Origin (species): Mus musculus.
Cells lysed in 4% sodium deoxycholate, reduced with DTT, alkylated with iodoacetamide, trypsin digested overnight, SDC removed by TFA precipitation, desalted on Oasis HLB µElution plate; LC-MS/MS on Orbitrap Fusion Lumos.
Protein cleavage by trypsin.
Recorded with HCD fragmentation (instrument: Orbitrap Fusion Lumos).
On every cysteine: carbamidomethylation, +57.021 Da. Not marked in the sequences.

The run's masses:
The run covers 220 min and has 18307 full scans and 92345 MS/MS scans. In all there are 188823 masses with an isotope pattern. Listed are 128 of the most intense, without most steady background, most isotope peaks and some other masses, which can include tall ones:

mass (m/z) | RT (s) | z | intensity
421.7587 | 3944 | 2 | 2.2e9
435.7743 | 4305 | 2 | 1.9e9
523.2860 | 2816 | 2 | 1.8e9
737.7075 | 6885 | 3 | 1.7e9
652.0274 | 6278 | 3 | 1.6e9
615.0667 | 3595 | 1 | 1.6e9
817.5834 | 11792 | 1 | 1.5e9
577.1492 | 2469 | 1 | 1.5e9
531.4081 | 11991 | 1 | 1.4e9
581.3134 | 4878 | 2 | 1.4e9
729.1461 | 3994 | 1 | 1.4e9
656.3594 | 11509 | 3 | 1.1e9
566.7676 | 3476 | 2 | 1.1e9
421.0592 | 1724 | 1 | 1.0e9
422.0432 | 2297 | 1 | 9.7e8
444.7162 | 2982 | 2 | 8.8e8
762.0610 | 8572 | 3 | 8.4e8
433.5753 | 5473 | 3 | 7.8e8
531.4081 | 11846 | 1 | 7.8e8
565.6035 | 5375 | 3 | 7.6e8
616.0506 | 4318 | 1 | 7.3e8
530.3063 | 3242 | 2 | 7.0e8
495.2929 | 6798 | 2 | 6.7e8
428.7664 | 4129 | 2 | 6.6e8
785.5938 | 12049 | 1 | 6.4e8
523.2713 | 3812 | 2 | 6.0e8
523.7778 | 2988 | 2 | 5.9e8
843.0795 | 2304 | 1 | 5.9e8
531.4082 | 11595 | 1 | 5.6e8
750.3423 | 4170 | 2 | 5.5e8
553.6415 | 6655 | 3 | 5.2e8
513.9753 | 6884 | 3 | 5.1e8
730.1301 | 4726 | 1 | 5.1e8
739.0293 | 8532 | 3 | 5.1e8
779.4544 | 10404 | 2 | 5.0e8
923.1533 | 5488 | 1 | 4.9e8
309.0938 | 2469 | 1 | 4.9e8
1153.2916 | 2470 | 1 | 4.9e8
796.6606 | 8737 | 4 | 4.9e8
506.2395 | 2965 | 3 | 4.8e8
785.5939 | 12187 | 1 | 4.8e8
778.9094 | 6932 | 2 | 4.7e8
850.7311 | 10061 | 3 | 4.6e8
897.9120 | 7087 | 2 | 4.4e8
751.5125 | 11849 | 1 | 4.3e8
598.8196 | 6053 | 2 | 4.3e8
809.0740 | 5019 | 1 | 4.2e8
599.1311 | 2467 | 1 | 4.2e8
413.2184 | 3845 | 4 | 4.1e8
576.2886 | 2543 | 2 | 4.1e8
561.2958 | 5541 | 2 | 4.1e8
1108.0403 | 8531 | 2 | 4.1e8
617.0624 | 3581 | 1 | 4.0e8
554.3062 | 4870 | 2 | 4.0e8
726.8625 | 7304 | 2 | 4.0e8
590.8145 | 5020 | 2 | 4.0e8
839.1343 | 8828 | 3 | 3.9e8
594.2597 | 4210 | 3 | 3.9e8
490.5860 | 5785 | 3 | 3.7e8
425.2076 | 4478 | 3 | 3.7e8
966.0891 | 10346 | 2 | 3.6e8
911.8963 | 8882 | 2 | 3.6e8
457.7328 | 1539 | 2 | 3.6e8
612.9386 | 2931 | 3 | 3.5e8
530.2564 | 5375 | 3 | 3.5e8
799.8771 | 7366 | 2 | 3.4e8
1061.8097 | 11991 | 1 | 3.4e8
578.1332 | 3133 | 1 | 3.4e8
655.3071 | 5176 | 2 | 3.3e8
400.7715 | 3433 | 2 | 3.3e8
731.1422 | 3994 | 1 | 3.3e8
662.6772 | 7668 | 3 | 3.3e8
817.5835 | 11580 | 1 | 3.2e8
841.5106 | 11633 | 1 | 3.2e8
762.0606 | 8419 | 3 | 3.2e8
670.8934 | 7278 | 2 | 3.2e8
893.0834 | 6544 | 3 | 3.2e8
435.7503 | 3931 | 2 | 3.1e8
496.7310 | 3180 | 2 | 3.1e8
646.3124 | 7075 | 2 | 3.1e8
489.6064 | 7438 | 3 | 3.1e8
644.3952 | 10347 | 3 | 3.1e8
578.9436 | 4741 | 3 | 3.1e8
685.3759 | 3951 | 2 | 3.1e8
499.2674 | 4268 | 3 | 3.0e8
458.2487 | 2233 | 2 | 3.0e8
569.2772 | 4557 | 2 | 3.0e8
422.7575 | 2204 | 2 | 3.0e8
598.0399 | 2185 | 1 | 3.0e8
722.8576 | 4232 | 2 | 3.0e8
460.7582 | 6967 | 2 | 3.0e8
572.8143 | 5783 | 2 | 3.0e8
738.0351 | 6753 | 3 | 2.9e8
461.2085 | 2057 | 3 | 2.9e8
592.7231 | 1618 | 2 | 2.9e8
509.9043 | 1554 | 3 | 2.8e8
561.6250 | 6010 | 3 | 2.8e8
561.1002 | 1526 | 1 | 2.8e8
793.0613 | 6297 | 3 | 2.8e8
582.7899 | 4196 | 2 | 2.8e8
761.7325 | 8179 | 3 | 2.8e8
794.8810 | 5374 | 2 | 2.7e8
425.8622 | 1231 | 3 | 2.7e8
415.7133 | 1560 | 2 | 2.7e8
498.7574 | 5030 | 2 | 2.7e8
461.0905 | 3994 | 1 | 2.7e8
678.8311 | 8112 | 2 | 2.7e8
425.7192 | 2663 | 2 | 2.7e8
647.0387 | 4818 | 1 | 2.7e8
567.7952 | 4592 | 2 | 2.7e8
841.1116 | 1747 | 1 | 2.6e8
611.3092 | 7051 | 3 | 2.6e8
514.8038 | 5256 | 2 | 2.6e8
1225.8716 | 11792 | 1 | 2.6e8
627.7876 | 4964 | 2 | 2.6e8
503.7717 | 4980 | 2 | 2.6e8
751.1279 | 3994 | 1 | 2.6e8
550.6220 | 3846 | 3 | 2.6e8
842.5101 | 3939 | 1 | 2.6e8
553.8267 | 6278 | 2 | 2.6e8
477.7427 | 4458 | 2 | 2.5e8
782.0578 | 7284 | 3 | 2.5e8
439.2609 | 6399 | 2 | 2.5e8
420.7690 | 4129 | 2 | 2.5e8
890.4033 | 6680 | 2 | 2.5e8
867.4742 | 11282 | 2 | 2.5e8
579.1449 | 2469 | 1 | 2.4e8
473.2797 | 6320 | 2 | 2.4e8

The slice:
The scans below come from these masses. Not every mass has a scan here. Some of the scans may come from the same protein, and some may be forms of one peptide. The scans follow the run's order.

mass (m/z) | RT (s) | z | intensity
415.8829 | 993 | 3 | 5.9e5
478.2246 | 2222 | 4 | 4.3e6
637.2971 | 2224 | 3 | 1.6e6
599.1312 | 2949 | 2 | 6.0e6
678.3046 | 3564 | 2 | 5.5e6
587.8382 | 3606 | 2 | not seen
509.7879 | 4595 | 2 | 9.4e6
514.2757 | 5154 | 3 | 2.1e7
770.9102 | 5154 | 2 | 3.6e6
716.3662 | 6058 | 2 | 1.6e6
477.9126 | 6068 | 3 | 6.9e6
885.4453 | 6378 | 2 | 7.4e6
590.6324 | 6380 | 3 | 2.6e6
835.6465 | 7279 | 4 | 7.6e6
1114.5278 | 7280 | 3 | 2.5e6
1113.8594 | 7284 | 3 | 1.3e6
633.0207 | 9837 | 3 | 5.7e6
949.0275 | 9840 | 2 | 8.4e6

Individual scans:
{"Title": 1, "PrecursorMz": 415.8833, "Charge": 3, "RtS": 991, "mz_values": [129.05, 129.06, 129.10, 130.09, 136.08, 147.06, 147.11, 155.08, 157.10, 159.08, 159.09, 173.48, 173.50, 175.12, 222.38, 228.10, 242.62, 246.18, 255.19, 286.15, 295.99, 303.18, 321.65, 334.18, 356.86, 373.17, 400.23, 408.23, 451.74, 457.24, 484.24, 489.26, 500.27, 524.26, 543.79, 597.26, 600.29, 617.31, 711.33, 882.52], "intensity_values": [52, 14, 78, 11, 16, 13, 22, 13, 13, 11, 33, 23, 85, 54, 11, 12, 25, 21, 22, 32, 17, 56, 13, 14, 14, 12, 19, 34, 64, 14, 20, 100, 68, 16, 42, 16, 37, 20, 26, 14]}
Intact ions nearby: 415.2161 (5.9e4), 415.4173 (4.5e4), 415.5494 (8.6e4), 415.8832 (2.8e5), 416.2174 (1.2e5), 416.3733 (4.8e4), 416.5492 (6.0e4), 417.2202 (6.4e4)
Proposed sequence: KKEDQQWQR
Match probability: 99%
Assignments: 489.26 = y3, 129.10 = b2(2+), 303.18 = y2, 175.12 = y1, 159.09 = imm(W), 286.15 = y2-17, 242.62 = b4-17(2+), 617.31 = y4, 484.24 = b4-17, 373.17 = internal-KED

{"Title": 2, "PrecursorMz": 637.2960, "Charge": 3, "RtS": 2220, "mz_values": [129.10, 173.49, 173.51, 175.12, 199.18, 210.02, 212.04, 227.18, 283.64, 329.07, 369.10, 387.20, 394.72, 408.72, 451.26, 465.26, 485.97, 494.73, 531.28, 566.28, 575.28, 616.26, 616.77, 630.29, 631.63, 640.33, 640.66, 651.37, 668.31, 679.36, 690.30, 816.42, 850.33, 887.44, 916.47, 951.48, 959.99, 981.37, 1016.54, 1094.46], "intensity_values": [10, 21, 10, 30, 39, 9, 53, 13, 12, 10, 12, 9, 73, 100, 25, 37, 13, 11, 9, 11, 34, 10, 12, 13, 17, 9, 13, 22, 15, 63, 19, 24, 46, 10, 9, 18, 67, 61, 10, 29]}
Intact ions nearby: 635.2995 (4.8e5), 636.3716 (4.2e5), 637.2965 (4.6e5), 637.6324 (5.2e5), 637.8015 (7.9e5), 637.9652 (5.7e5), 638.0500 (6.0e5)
Proposed sequence: RGQHSLHLMCDSTPDR
Match probability: 99%
Assignments: 408.72 = b7(2+), 679.36 = b6, 981.37 = y8, 850.33 = y7, 465.26 = b8(2+), 575.28 = y5, 175.12 = y1, 1094.46 = y9, 816.42 = b7, 651.37 = a6, 690.30 = y6, 631.63 = precursor-17(3+), 668.31 = b11(2+), 283.64 = b5(2+), 616.77 = y10(2+) isotope, 566.28 = b5, 616.26 = y10(2+), 387.20 = y3

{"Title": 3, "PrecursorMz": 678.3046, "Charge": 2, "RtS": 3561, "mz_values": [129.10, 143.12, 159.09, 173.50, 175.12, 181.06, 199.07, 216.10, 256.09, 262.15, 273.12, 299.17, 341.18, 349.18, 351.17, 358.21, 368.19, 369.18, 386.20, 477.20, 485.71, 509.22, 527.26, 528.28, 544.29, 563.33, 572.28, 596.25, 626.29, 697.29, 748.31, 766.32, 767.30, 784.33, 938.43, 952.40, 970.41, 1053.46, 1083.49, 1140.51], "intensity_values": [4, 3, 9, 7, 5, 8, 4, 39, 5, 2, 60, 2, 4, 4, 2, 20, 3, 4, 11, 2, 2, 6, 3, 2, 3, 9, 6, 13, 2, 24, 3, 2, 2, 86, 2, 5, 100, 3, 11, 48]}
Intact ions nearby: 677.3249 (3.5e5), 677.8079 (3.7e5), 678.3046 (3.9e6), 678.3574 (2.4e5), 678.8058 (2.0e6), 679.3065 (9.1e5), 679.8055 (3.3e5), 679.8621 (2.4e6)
Proposed sequence: SQGLWSTSCSSR
Match probability: 99%
Assignments: 970.41 = y8, 784.33 = y7, 273.12 = b3, 1140.51 = y10, 216.10 = b2, 697.29 = y6, 358.21 = a4, 596.25 = y5, 386.20 = b4, 1083.49 = y9, 159.09 = imm(W), 572.28 = b5, 509.22 = y4, 256.09 = b3-17, 952.40 = y8-18, 175.12 = y1, 199.07 = b2-17, 349.18 = y3, 369.18 = b4-17, 368.19 = b4-18, 544.29 = a5, 485.71 = y8(2+), 299.17 = internal-QGL, 477.20 = y8-17(2+), 766.32 = y7-18, 262.15 = y2, 767.30 = y7-17

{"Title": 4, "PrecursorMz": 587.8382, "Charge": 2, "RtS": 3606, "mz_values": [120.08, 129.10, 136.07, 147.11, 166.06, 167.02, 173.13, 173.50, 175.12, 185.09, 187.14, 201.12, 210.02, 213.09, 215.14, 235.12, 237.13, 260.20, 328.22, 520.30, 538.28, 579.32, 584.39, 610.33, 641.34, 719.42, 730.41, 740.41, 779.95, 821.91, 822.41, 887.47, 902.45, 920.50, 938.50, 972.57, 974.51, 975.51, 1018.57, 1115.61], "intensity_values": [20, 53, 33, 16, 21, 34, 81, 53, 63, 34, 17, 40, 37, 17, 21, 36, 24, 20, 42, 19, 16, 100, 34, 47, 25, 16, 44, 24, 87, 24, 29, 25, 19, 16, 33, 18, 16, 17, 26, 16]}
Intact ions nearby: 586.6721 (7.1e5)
Proposed sequence: RVAEGQVFLR
Match probability: 99%
Assignments: 579.32 = precursor-17(2+), 175.12 = y1, 1018.57 = y9, 887.47 = b8, 641.34 = b6, 740.41 = b7, 120.08 = imm(F), 719.42 = y6

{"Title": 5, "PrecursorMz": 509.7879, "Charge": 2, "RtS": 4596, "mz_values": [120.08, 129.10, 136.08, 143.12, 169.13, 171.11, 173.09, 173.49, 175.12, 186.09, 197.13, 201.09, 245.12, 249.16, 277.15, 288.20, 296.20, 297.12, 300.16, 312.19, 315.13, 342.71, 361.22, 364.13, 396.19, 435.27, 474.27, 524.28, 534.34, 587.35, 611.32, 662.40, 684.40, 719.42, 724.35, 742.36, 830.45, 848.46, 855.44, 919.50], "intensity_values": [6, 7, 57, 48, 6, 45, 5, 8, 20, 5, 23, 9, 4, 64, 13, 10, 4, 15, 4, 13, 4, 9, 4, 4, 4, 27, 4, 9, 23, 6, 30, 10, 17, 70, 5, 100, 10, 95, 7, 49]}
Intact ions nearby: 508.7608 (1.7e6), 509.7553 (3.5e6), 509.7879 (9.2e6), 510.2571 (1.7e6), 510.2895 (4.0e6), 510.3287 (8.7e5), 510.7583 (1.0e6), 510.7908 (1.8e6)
Proposed sequence: VAEGQVFLR
Match probability: 99%
Assignments: 848.46 = y7, 719.42 = y6, 919.50 = y8, 143.12 = a2, 171.11 = b2, 435.27 = y3, 534.34 = y4, 175.12 = y1, 297.12 = internal-EGQ-18, 830.45 = y7-18, 288.20 = y2, 662.40 = y5, 201.09 = internal-AE, 120.08 = imm(F), 173.09 = internal-AE-28, 186.09 = internal-GQ, 300.16 = b3, 315.13 = internal-EGQ
Looks chimeric with: YIMSYVSR/2 at m/z 509.76, with 277.15 = b2, 361.22 = y3, 524.28 = y4, 611.32 = y5, 742.36 = y6, 855.44 = y7

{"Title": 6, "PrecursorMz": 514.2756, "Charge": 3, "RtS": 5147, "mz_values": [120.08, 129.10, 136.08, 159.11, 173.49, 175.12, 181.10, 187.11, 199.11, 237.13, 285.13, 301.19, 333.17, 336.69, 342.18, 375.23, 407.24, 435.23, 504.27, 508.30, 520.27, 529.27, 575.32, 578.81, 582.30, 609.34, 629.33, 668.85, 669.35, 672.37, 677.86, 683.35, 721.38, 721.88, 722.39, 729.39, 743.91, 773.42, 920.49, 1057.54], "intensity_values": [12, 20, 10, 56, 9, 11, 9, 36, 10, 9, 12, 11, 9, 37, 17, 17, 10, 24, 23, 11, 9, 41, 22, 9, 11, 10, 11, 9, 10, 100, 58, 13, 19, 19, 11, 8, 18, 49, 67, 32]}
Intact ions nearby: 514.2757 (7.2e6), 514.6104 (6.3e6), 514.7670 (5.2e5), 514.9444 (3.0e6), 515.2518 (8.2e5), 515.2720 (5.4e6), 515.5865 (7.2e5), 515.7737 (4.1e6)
Proposed sequence: VSPTVHFTPAEISR
Match probability: 99%
Assignments: 672.37 = y6, 920.49 = y8, 677.86 = y12(2+), 159.11 = a2, 773.42 = y7, 529.27 = y9(2+), 336.69 = y6(2+), 187.11 = b2, 1057.54 = y9, 435.23 = b8(2+), 504.27 = y4, 575.32 = y5, 721.88 = y13(2+) isotope, 721.38 = y13(2+), 375.23 = y3, 683.35 = internal-PTVHFT, 285.13 = internal-HF, 120.08 = imm(F), 629.33 = y11(2+), 175.12 = y1, 582.30 = internal-PTVHF, 199.11 = internal-PT, 669.35 = y12-17(2+), 578.81 = y10(2+), 237.13 = internal-VH, 668.85 = y12-18(2+), 520.27 = y9-18(2+), 181.10 = internal-PT-18

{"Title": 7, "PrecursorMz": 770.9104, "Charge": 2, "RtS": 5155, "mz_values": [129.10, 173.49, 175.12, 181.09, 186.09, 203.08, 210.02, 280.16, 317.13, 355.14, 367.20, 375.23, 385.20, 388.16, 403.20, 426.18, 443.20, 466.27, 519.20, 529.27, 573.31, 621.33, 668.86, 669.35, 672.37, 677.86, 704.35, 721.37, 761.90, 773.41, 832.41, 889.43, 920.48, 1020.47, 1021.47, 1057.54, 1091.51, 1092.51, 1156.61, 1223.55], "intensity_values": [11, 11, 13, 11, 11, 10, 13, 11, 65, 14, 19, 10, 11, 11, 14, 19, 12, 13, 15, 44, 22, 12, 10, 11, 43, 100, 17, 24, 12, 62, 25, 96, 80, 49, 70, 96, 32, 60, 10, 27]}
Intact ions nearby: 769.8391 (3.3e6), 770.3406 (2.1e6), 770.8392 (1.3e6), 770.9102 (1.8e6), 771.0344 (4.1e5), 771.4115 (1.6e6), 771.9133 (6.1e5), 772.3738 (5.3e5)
The same neutral mass as scan 6, in a different charge state and at about the same time. Recurring here: scan 6's y3, y6, y7, y8, y9, y9(2+), y12(2+) and y13(2+).
Proposed sequence: VSPTVHFTPAEISR
Match probability: 99%
Assignments: 677.86 = y12(2+), 1057.54 = y9, 920.48 = y8, 773.41 = y7, 529.27 = y9(2+), 672.37 = y6, 721.37 = y13(2+), 367.20 = b4-18, 175.12 = y1, 466.27 = b5-18, 761.90 = precursor-18(2+), 621.33 = b6, 669.35 = y12-17(2+), 385.20 = b4, 375.23 = y3, 1156.61 = y10, 668.86 = y12-18(2+)
Looks chimeric with: MGQMAMGGAMGINNR/2 at m/z 769.84, with 317.13 = b3, 403.20 = y3, 519.20 = b5, 573.31 = y5, 704.35 = y6, 832.41 = y8, 889.43 = y9, 1020.47 = y10, 1091.51 = y11

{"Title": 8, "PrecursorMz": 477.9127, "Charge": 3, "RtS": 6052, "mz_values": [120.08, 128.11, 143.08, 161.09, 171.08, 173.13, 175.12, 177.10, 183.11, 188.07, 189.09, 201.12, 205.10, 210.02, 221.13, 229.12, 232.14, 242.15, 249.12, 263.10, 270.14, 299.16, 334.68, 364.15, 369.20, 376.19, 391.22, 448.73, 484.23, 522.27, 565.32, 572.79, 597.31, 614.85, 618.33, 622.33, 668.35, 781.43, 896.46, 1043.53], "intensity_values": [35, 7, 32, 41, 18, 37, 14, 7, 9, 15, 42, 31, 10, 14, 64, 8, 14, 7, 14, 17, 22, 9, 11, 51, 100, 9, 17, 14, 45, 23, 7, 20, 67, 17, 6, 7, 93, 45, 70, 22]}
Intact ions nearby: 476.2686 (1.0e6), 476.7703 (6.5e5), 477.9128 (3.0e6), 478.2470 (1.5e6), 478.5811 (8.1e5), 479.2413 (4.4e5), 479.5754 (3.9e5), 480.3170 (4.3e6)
Proposed sequence: STVTFDLALDHGR
Match probability: 99%
Assignments: 369.20 = y3, 668.35 = y6, 896.46 = y8, 597.31 = y5, 221.13 = internal-TF-28, 364.15 = internal-TFD, 781.43 = y7, 484.23 = y4, 189.09 = b2, 161.09 = a2, 173.13 = internal-TV-28, 120.08 = imm(F), 201.12 = internal-TV, 522.27 = y9(2+), 1043.53 = y9, 270.14 = b3-18, 572.79 = y10(2+), 171.08 = b2-18, 391.22 = y7(2+), 263.10 = internal-FD, 232.14 = y2, 448.73 = y8(2+), 249.12 = internal-TF, 175.12 = y1, 334.68 = y6(2+), 299.16 = y5(2+), 183.11 = internal-TV-18, 376.19 = internal-FDL, 229.12 = internal-DL, 622.33 = y11(2+)

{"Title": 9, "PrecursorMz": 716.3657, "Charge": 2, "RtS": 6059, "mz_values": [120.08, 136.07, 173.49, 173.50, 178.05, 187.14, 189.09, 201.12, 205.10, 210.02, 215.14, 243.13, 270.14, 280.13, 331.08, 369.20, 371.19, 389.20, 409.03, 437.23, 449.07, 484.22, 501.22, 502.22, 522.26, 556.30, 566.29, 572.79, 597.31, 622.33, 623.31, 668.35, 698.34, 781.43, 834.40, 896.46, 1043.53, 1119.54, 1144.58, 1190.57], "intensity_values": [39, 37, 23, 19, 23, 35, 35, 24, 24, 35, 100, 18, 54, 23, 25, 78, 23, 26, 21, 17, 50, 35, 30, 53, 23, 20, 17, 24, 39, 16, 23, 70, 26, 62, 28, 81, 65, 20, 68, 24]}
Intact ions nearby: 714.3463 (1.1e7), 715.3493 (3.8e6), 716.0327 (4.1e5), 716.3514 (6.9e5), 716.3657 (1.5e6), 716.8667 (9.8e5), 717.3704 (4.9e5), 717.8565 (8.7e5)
Same neutral mass as scan 8, at another charge and at about the same time. Recurring here: that scan's y5, y6, y7, y8, y9, y9(2+), y10(2+) and y11(2+).
Proposed sequence: STVTFDLALDHGR
Match probability: 99%
Assignments: 896.46 = y8, 369.20 = y3, 668.35 = y6, 1144.58 = y10, 1043.53 = y9, 781.43 = y7, 270.14 = b3-18, 597.31 = y5, 120.08 = imm(F), 484.22 = y4, 189.09 = b2, 389.20 = b4, 201.12 = internal-TV, 572.79 = y10(2+), 371.19 = b4-18, 522.26 = y9(2+), 622.33 = y11(2+)

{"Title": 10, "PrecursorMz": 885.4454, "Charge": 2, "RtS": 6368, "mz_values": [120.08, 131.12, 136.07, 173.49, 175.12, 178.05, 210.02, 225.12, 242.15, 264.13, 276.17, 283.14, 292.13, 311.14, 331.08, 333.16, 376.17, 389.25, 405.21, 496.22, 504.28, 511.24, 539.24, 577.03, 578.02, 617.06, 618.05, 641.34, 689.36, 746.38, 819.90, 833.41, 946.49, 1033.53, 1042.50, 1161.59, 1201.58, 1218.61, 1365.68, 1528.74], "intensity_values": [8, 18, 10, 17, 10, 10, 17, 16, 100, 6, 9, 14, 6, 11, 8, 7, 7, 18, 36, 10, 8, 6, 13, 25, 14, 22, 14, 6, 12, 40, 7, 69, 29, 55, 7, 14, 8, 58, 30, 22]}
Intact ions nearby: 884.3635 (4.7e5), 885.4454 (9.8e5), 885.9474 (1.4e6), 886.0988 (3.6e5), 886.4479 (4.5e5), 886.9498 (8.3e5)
Proposed sequence: IQYFGQSLSGGQDLTR
Match probability: 99%
Assignments: 242.15 = b2, 833.41 = y8, 1218.61 = y12, 1033.53 = y10, 746.38 = y7, 405.21 = b3, 1365.68 = y13, 946.49 = y9, 1528.74 = y14, 389.25 = y3, 225.12 = b2-17, 1161.59 = y11, 283.14 = internal-YF-28, 689.36 = y6, 311.14 = internal-YF, 136.07 = imm(Y), 496.22 = internal-QYFG, 175.12 = y1, 276.17 = y2, 1201.58 = y12-17, 120.08 = imm(F), 504.28 = y4, 819.90 = y15-18(2+), 333.16 = internal-FGQ, 292.13 = internal-QY, 264.13 = internal-QY-28

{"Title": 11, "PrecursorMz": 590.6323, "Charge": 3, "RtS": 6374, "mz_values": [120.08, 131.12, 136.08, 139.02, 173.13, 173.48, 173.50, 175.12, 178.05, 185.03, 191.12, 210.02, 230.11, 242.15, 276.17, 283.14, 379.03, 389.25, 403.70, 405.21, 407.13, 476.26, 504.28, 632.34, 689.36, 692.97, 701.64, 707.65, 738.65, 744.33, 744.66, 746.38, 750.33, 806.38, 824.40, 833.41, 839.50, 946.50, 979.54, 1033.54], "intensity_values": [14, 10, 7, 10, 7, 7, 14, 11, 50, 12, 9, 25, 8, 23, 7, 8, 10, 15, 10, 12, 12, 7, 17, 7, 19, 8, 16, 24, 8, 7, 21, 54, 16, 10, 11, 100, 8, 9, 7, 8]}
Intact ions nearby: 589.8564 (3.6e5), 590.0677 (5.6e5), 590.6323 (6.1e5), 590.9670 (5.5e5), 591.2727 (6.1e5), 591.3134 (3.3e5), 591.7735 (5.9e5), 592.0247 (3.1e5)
The same neutral mass as scan 10, at another charge and at about the same time. The peaks in common include that scan's y2, y3, y4, y6, y7, y8, y9 and y10.
Proposed sequence: IQYFGQSLSGGQDLTR
Match probability: 99%
Assignments: 833.41 = y8, 746.38 = y7, 242.15 = b2, 689.36 = y6, 504.28 = y4, 389.25 = y3, 120.08 = imm(F), 405.21 = b3, 824.40 = b7, 175.12 = y1, 806.38 = b7-18, 946.50 = y9, 1033.54 = y10, 136.08 = imm(Y), 632.34 = y5, 276.17 = y2

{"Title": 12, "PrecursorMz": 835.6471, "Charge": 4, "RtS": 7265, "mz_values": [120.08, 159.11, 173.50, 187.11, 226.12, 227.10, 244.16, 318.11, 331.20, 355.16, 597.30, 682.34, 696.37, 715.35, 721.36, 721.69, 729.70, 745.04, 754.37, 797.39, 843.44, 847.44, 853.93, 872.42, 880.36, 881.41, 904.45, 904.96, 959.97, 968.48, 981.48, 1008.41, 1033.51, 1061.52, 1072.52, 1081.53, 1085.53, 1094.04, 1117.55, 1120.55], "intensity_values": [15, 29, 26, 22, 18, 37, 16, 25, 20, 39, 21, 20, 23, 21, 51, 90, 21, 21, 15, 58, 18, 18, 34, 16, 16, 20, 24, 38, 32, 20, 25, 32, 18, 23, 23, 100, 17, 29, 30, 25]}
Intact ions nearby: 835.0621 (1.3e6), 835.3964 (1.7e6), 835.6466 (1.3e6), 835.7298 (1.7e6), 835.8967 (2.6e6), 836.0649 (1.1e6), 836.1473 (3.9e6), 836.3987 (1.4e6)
Proposed sequence: SVFECQEQVAPEQTLSDATVCLHIHESPK
Match probability: 99%
Assignments: 1081.53 = y19(2+), 721.69 = y19(3+) isotope, 797.39 = y14(2+), 721.36 = y19(3+), 355.16 = internal-PEQ, 904.96 = y16(2+) isotope, 227.10 = internal-PE, 853.93 = y15(2+), 959.97 = y17-17(2+), 1008.41 = b8, 159.11 = a2, 1120.55 = y9, 904.45 = y16(2+), 1072.52 = y19-18(2+), 696.37 = y12(2+), 187.11 = b2, 597.30 = y5, 745.04 = y20(3+), 968.48 = y17(2+), 331.20 = y3, 847.44 = y7, 244.16 = y2, 880.36 = b7, 120.08 = imm(F)

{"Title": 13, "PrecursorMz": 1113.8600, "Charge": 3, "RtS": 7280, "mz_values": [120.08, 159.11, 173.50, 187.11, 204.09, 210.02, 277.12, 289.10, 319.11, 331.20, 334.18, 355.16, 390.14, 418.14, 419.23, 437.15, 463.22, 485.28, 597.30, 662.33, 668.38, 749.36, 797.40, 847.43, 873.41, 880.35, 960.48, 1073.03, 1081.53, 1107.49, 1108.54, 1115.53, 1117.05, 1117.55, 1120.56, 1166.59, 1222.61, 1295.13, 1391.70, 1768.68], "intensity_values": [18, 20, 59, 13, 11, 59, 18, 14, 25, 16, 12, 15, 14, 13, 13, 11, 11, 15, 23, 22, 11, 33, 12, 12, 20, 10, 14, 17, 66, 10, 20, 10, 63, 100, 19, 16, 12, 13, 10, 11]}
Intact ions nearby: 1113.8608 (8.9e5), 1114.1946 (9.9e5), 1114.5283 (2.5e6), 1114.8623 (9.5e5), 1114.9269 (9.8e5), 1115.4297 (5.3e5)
The same neutral mass as scan 12, in a different charge state and at about the same time. Recurring here: scan 12's b2, b7, y3, y5, y7, y9 and y19(2+).
Proposed sequence: SVFECQEQVAPEQTLSDATVCLHIHESPK
Match probability: 90%
Assignments: 1117.55 = y20(2+) isotope, 1081.53 = y19(2+), 1117.05 = y20(2+), 597.30 = y5, 1108.54 = y20-17(2+), 159.11 = a2, 1120.56 = y9, 277.12 = internal-FE, 120.08 = imm(F), 1073.03 = y19-17(2+), 1166.59 = y21(2+), 331.20 = y3, 355.16 = internal-PEQ, 289.10 = internal-CQ, 1295.13 = y23(2+), 187.11 = b2, 418.14 = internal-ECQ, 847.43 = y7, 334.18 = b3, 463.22 = b4, 437.15 = internal-FEC, 1107.49 = b9, 880.35 = b7, 1391.70 = y12

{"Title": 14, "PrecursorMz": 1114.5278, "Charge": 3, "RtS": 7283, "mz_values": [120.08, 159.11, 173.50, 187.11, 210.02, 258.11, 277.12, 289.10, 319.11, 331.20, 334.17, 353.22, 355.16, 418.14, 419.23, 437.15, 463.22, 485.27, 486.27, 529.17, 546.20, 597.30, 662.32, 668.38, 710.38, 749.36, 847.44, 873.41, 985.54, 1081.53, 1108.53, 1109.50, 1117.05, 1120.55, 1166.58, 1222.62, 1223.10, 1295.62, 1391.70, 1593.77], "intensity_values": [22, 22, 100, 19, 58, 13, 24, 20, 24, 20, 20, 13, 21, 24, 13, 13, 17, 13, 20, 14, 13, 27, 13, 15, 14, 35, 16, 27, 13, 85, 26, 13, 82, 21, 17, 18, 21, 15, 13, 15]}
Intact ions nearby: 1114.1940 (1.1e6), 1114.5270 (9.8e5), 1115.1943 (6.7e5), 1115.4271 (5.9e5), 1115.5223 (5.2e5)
Proposed sequence: SVFECQEQVAPEQTLSDATVCLHIHESPK as its M+2 isotope
Match probability: 90%
Assignments: 1081.53 = y19(2+), 1117.05 = y20(2+), 597.30 = y5, 1108.53 = y20-17(2+), 277.12 = internal-FE, 418.14 = internal-ECQ, 120.08 = imm(F), 159.11 = a2, 1120.55 = y9, 355.16 = internal-PEQ, 331.20 = y3, 334.17 = b3, 289.10 = internal-CQ, 187.11 = b2, 1166.58 = y21(2+), 463.22 = b4, 847.44 = y7, 1593.77 = y14, 710.38 = y6, 437.15 = internal-FEC, 546.20 = internal-CQEQ, 1391.70 = y12, 258.11 = internal-QE

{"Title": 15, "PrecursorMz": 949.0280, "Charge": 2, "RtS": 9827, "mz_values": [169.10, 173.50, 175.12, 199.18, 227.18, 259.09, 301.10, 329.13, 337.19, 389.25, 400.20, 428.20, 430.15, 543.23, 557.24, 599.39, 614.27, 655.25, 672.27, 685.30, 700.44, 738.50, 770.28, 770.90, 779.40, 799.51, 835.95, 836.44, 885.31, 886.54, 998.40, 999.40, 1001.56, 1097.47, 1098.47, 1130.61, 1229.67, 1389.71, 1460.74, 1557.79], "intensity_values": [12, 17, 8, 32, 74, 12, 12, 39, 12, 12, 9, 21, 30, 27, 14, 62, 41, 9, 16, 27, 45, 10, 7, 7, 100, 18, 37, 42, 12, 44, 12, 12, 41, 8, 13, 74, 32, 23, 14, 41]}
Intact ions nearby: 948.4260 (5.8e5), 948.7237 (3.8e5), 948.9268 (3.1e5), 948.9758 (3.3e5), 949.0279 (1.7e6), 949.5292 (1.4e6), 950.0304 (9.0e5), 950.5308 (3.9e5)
Proposed sequence: LLLPACVEDSVTPITLR
Match probability: 99%
Assignments: 779.40 = y14(2+), 227.18 = b2, 1130.61 = y10, 599.39 = y5, 700.44 = y6, 886.54 = y8, 836.44 = y15(2+) isotope, 1557.79 = y14, 1001.56 = y9, 329.13 = internal-PAC, 835.95 = y15(2+), 199.18 = a2, 1229.67 = y11, 1389.71 = y12, 428.20 = internal-PACV, 799.51 = y7, 672.27 = internal-PACVED, 557.24 = internal-PACVE, 1460.74 = y13, 389.25 = y3, 169.10 = internal-PA, 175.12 = y1

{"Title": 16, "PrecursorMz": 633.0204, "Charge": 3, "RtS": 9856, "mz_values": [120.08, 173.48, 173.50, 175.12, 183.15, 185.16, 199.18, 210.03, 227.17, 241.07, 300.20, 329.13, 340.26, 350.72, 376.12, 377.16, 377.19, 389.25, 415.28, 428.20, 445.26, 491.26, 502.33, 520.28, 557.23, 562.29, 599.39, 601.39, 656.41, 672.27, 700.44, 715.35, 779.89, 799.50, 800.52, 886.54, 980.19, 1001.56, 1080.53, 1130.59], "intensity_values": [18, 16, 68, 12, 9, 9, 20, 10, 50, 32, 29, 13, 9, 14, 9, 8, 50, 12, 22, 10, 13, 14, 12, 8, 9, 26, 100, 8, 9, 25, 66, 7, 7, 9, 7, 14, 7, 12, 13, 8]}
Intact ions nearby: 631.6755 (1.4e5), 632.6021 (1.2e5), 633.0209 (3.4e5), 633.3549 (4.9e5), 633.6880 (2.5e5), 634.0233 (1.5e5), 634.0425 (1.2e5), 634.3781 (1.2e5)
Same neutral mass as scan 15, at another charge and at about the same time. Recurring here: scan 15's y1, y3, y5, y6, y7, y8, y9 and y10.
Proposed sequence: LLLPACVEDSVTPITLR
Match probability: 99%
Assignments: 599.39 = y5, 700.44 = y6, 227.17 = b2, 300.20 = y5(2+), 672.27 = internal-PACVED, 199.18 = a2, 886.54 = y8, 350.72 = y6(2+), 1080.53 = b10-18, 329.13 = internal-PAC, 389.25 = y3, 502.33 = y4, 175.12 = y1, 1001.56 = y9, 428.20 = internal-PACV, 557.23 = internal-PACVE, 799.50 = y7, 340.26 = b3, 1130.59 = y10

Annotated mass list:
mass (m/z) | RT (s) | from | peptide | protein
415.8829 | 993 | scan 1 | KKEDQQWQR | Itgax
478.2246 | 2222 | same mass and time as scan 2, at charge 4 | RGQHSLHLMCDSTPDR | Itgax
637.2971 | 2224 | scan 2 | RGQHSLHLMCDSTPDR | Itgax
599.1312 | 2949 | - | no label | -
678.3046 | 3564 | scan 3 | SQGLWSTSCSSR | Itgax
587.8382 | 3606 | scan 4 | RVAEGQVFLR | Itgax
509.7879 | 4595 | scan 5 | VAEGQVFLR | Itgax
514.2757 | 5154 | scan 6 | VSPTVHFTPAEISR | Itgax
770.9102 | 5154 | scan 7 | VSPTVHFTPAEISR | Itgax
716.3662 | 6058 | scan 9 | STVTFDLALDHGR | Itgax
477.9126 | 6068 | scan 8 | STVTFDLALDHGR | Itgax
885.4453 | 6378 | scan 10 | IQYFGQSLSGGQDLTR | Itgax
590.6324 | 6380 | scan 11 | IQYFGQSLSGGQDLTR | Itgax
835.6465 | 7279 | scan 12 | SVFECQEQVAPEQTLSDATVCLHIHESPK | Itgax
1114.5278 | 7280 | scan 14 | SVFECQEQVAPEQTLSDATVCLHIHESPK as its M+2 isotope | Itgax
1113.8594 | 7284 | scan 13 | SVFECQEQVAPEQTLSDATVCLHIHESPK | Itgax
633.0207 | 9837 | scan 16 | LLLPACVEDSVTPITLR | Itgax
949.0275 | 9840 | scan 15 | LLLPACVEDSVTPITLR | Itgax

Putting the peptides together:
- Scans 1, 2, 3, 4, 5, 6, 7, 8, 9, 10, 11, 12, 13, 14, 15 and 16: 10 peptides of Integrin alpha-X (Itgax, Q9QXH4). These scans cover residues 582-597, 622-664, 672-684, 716-732 and 830-876 of its 1169 residues.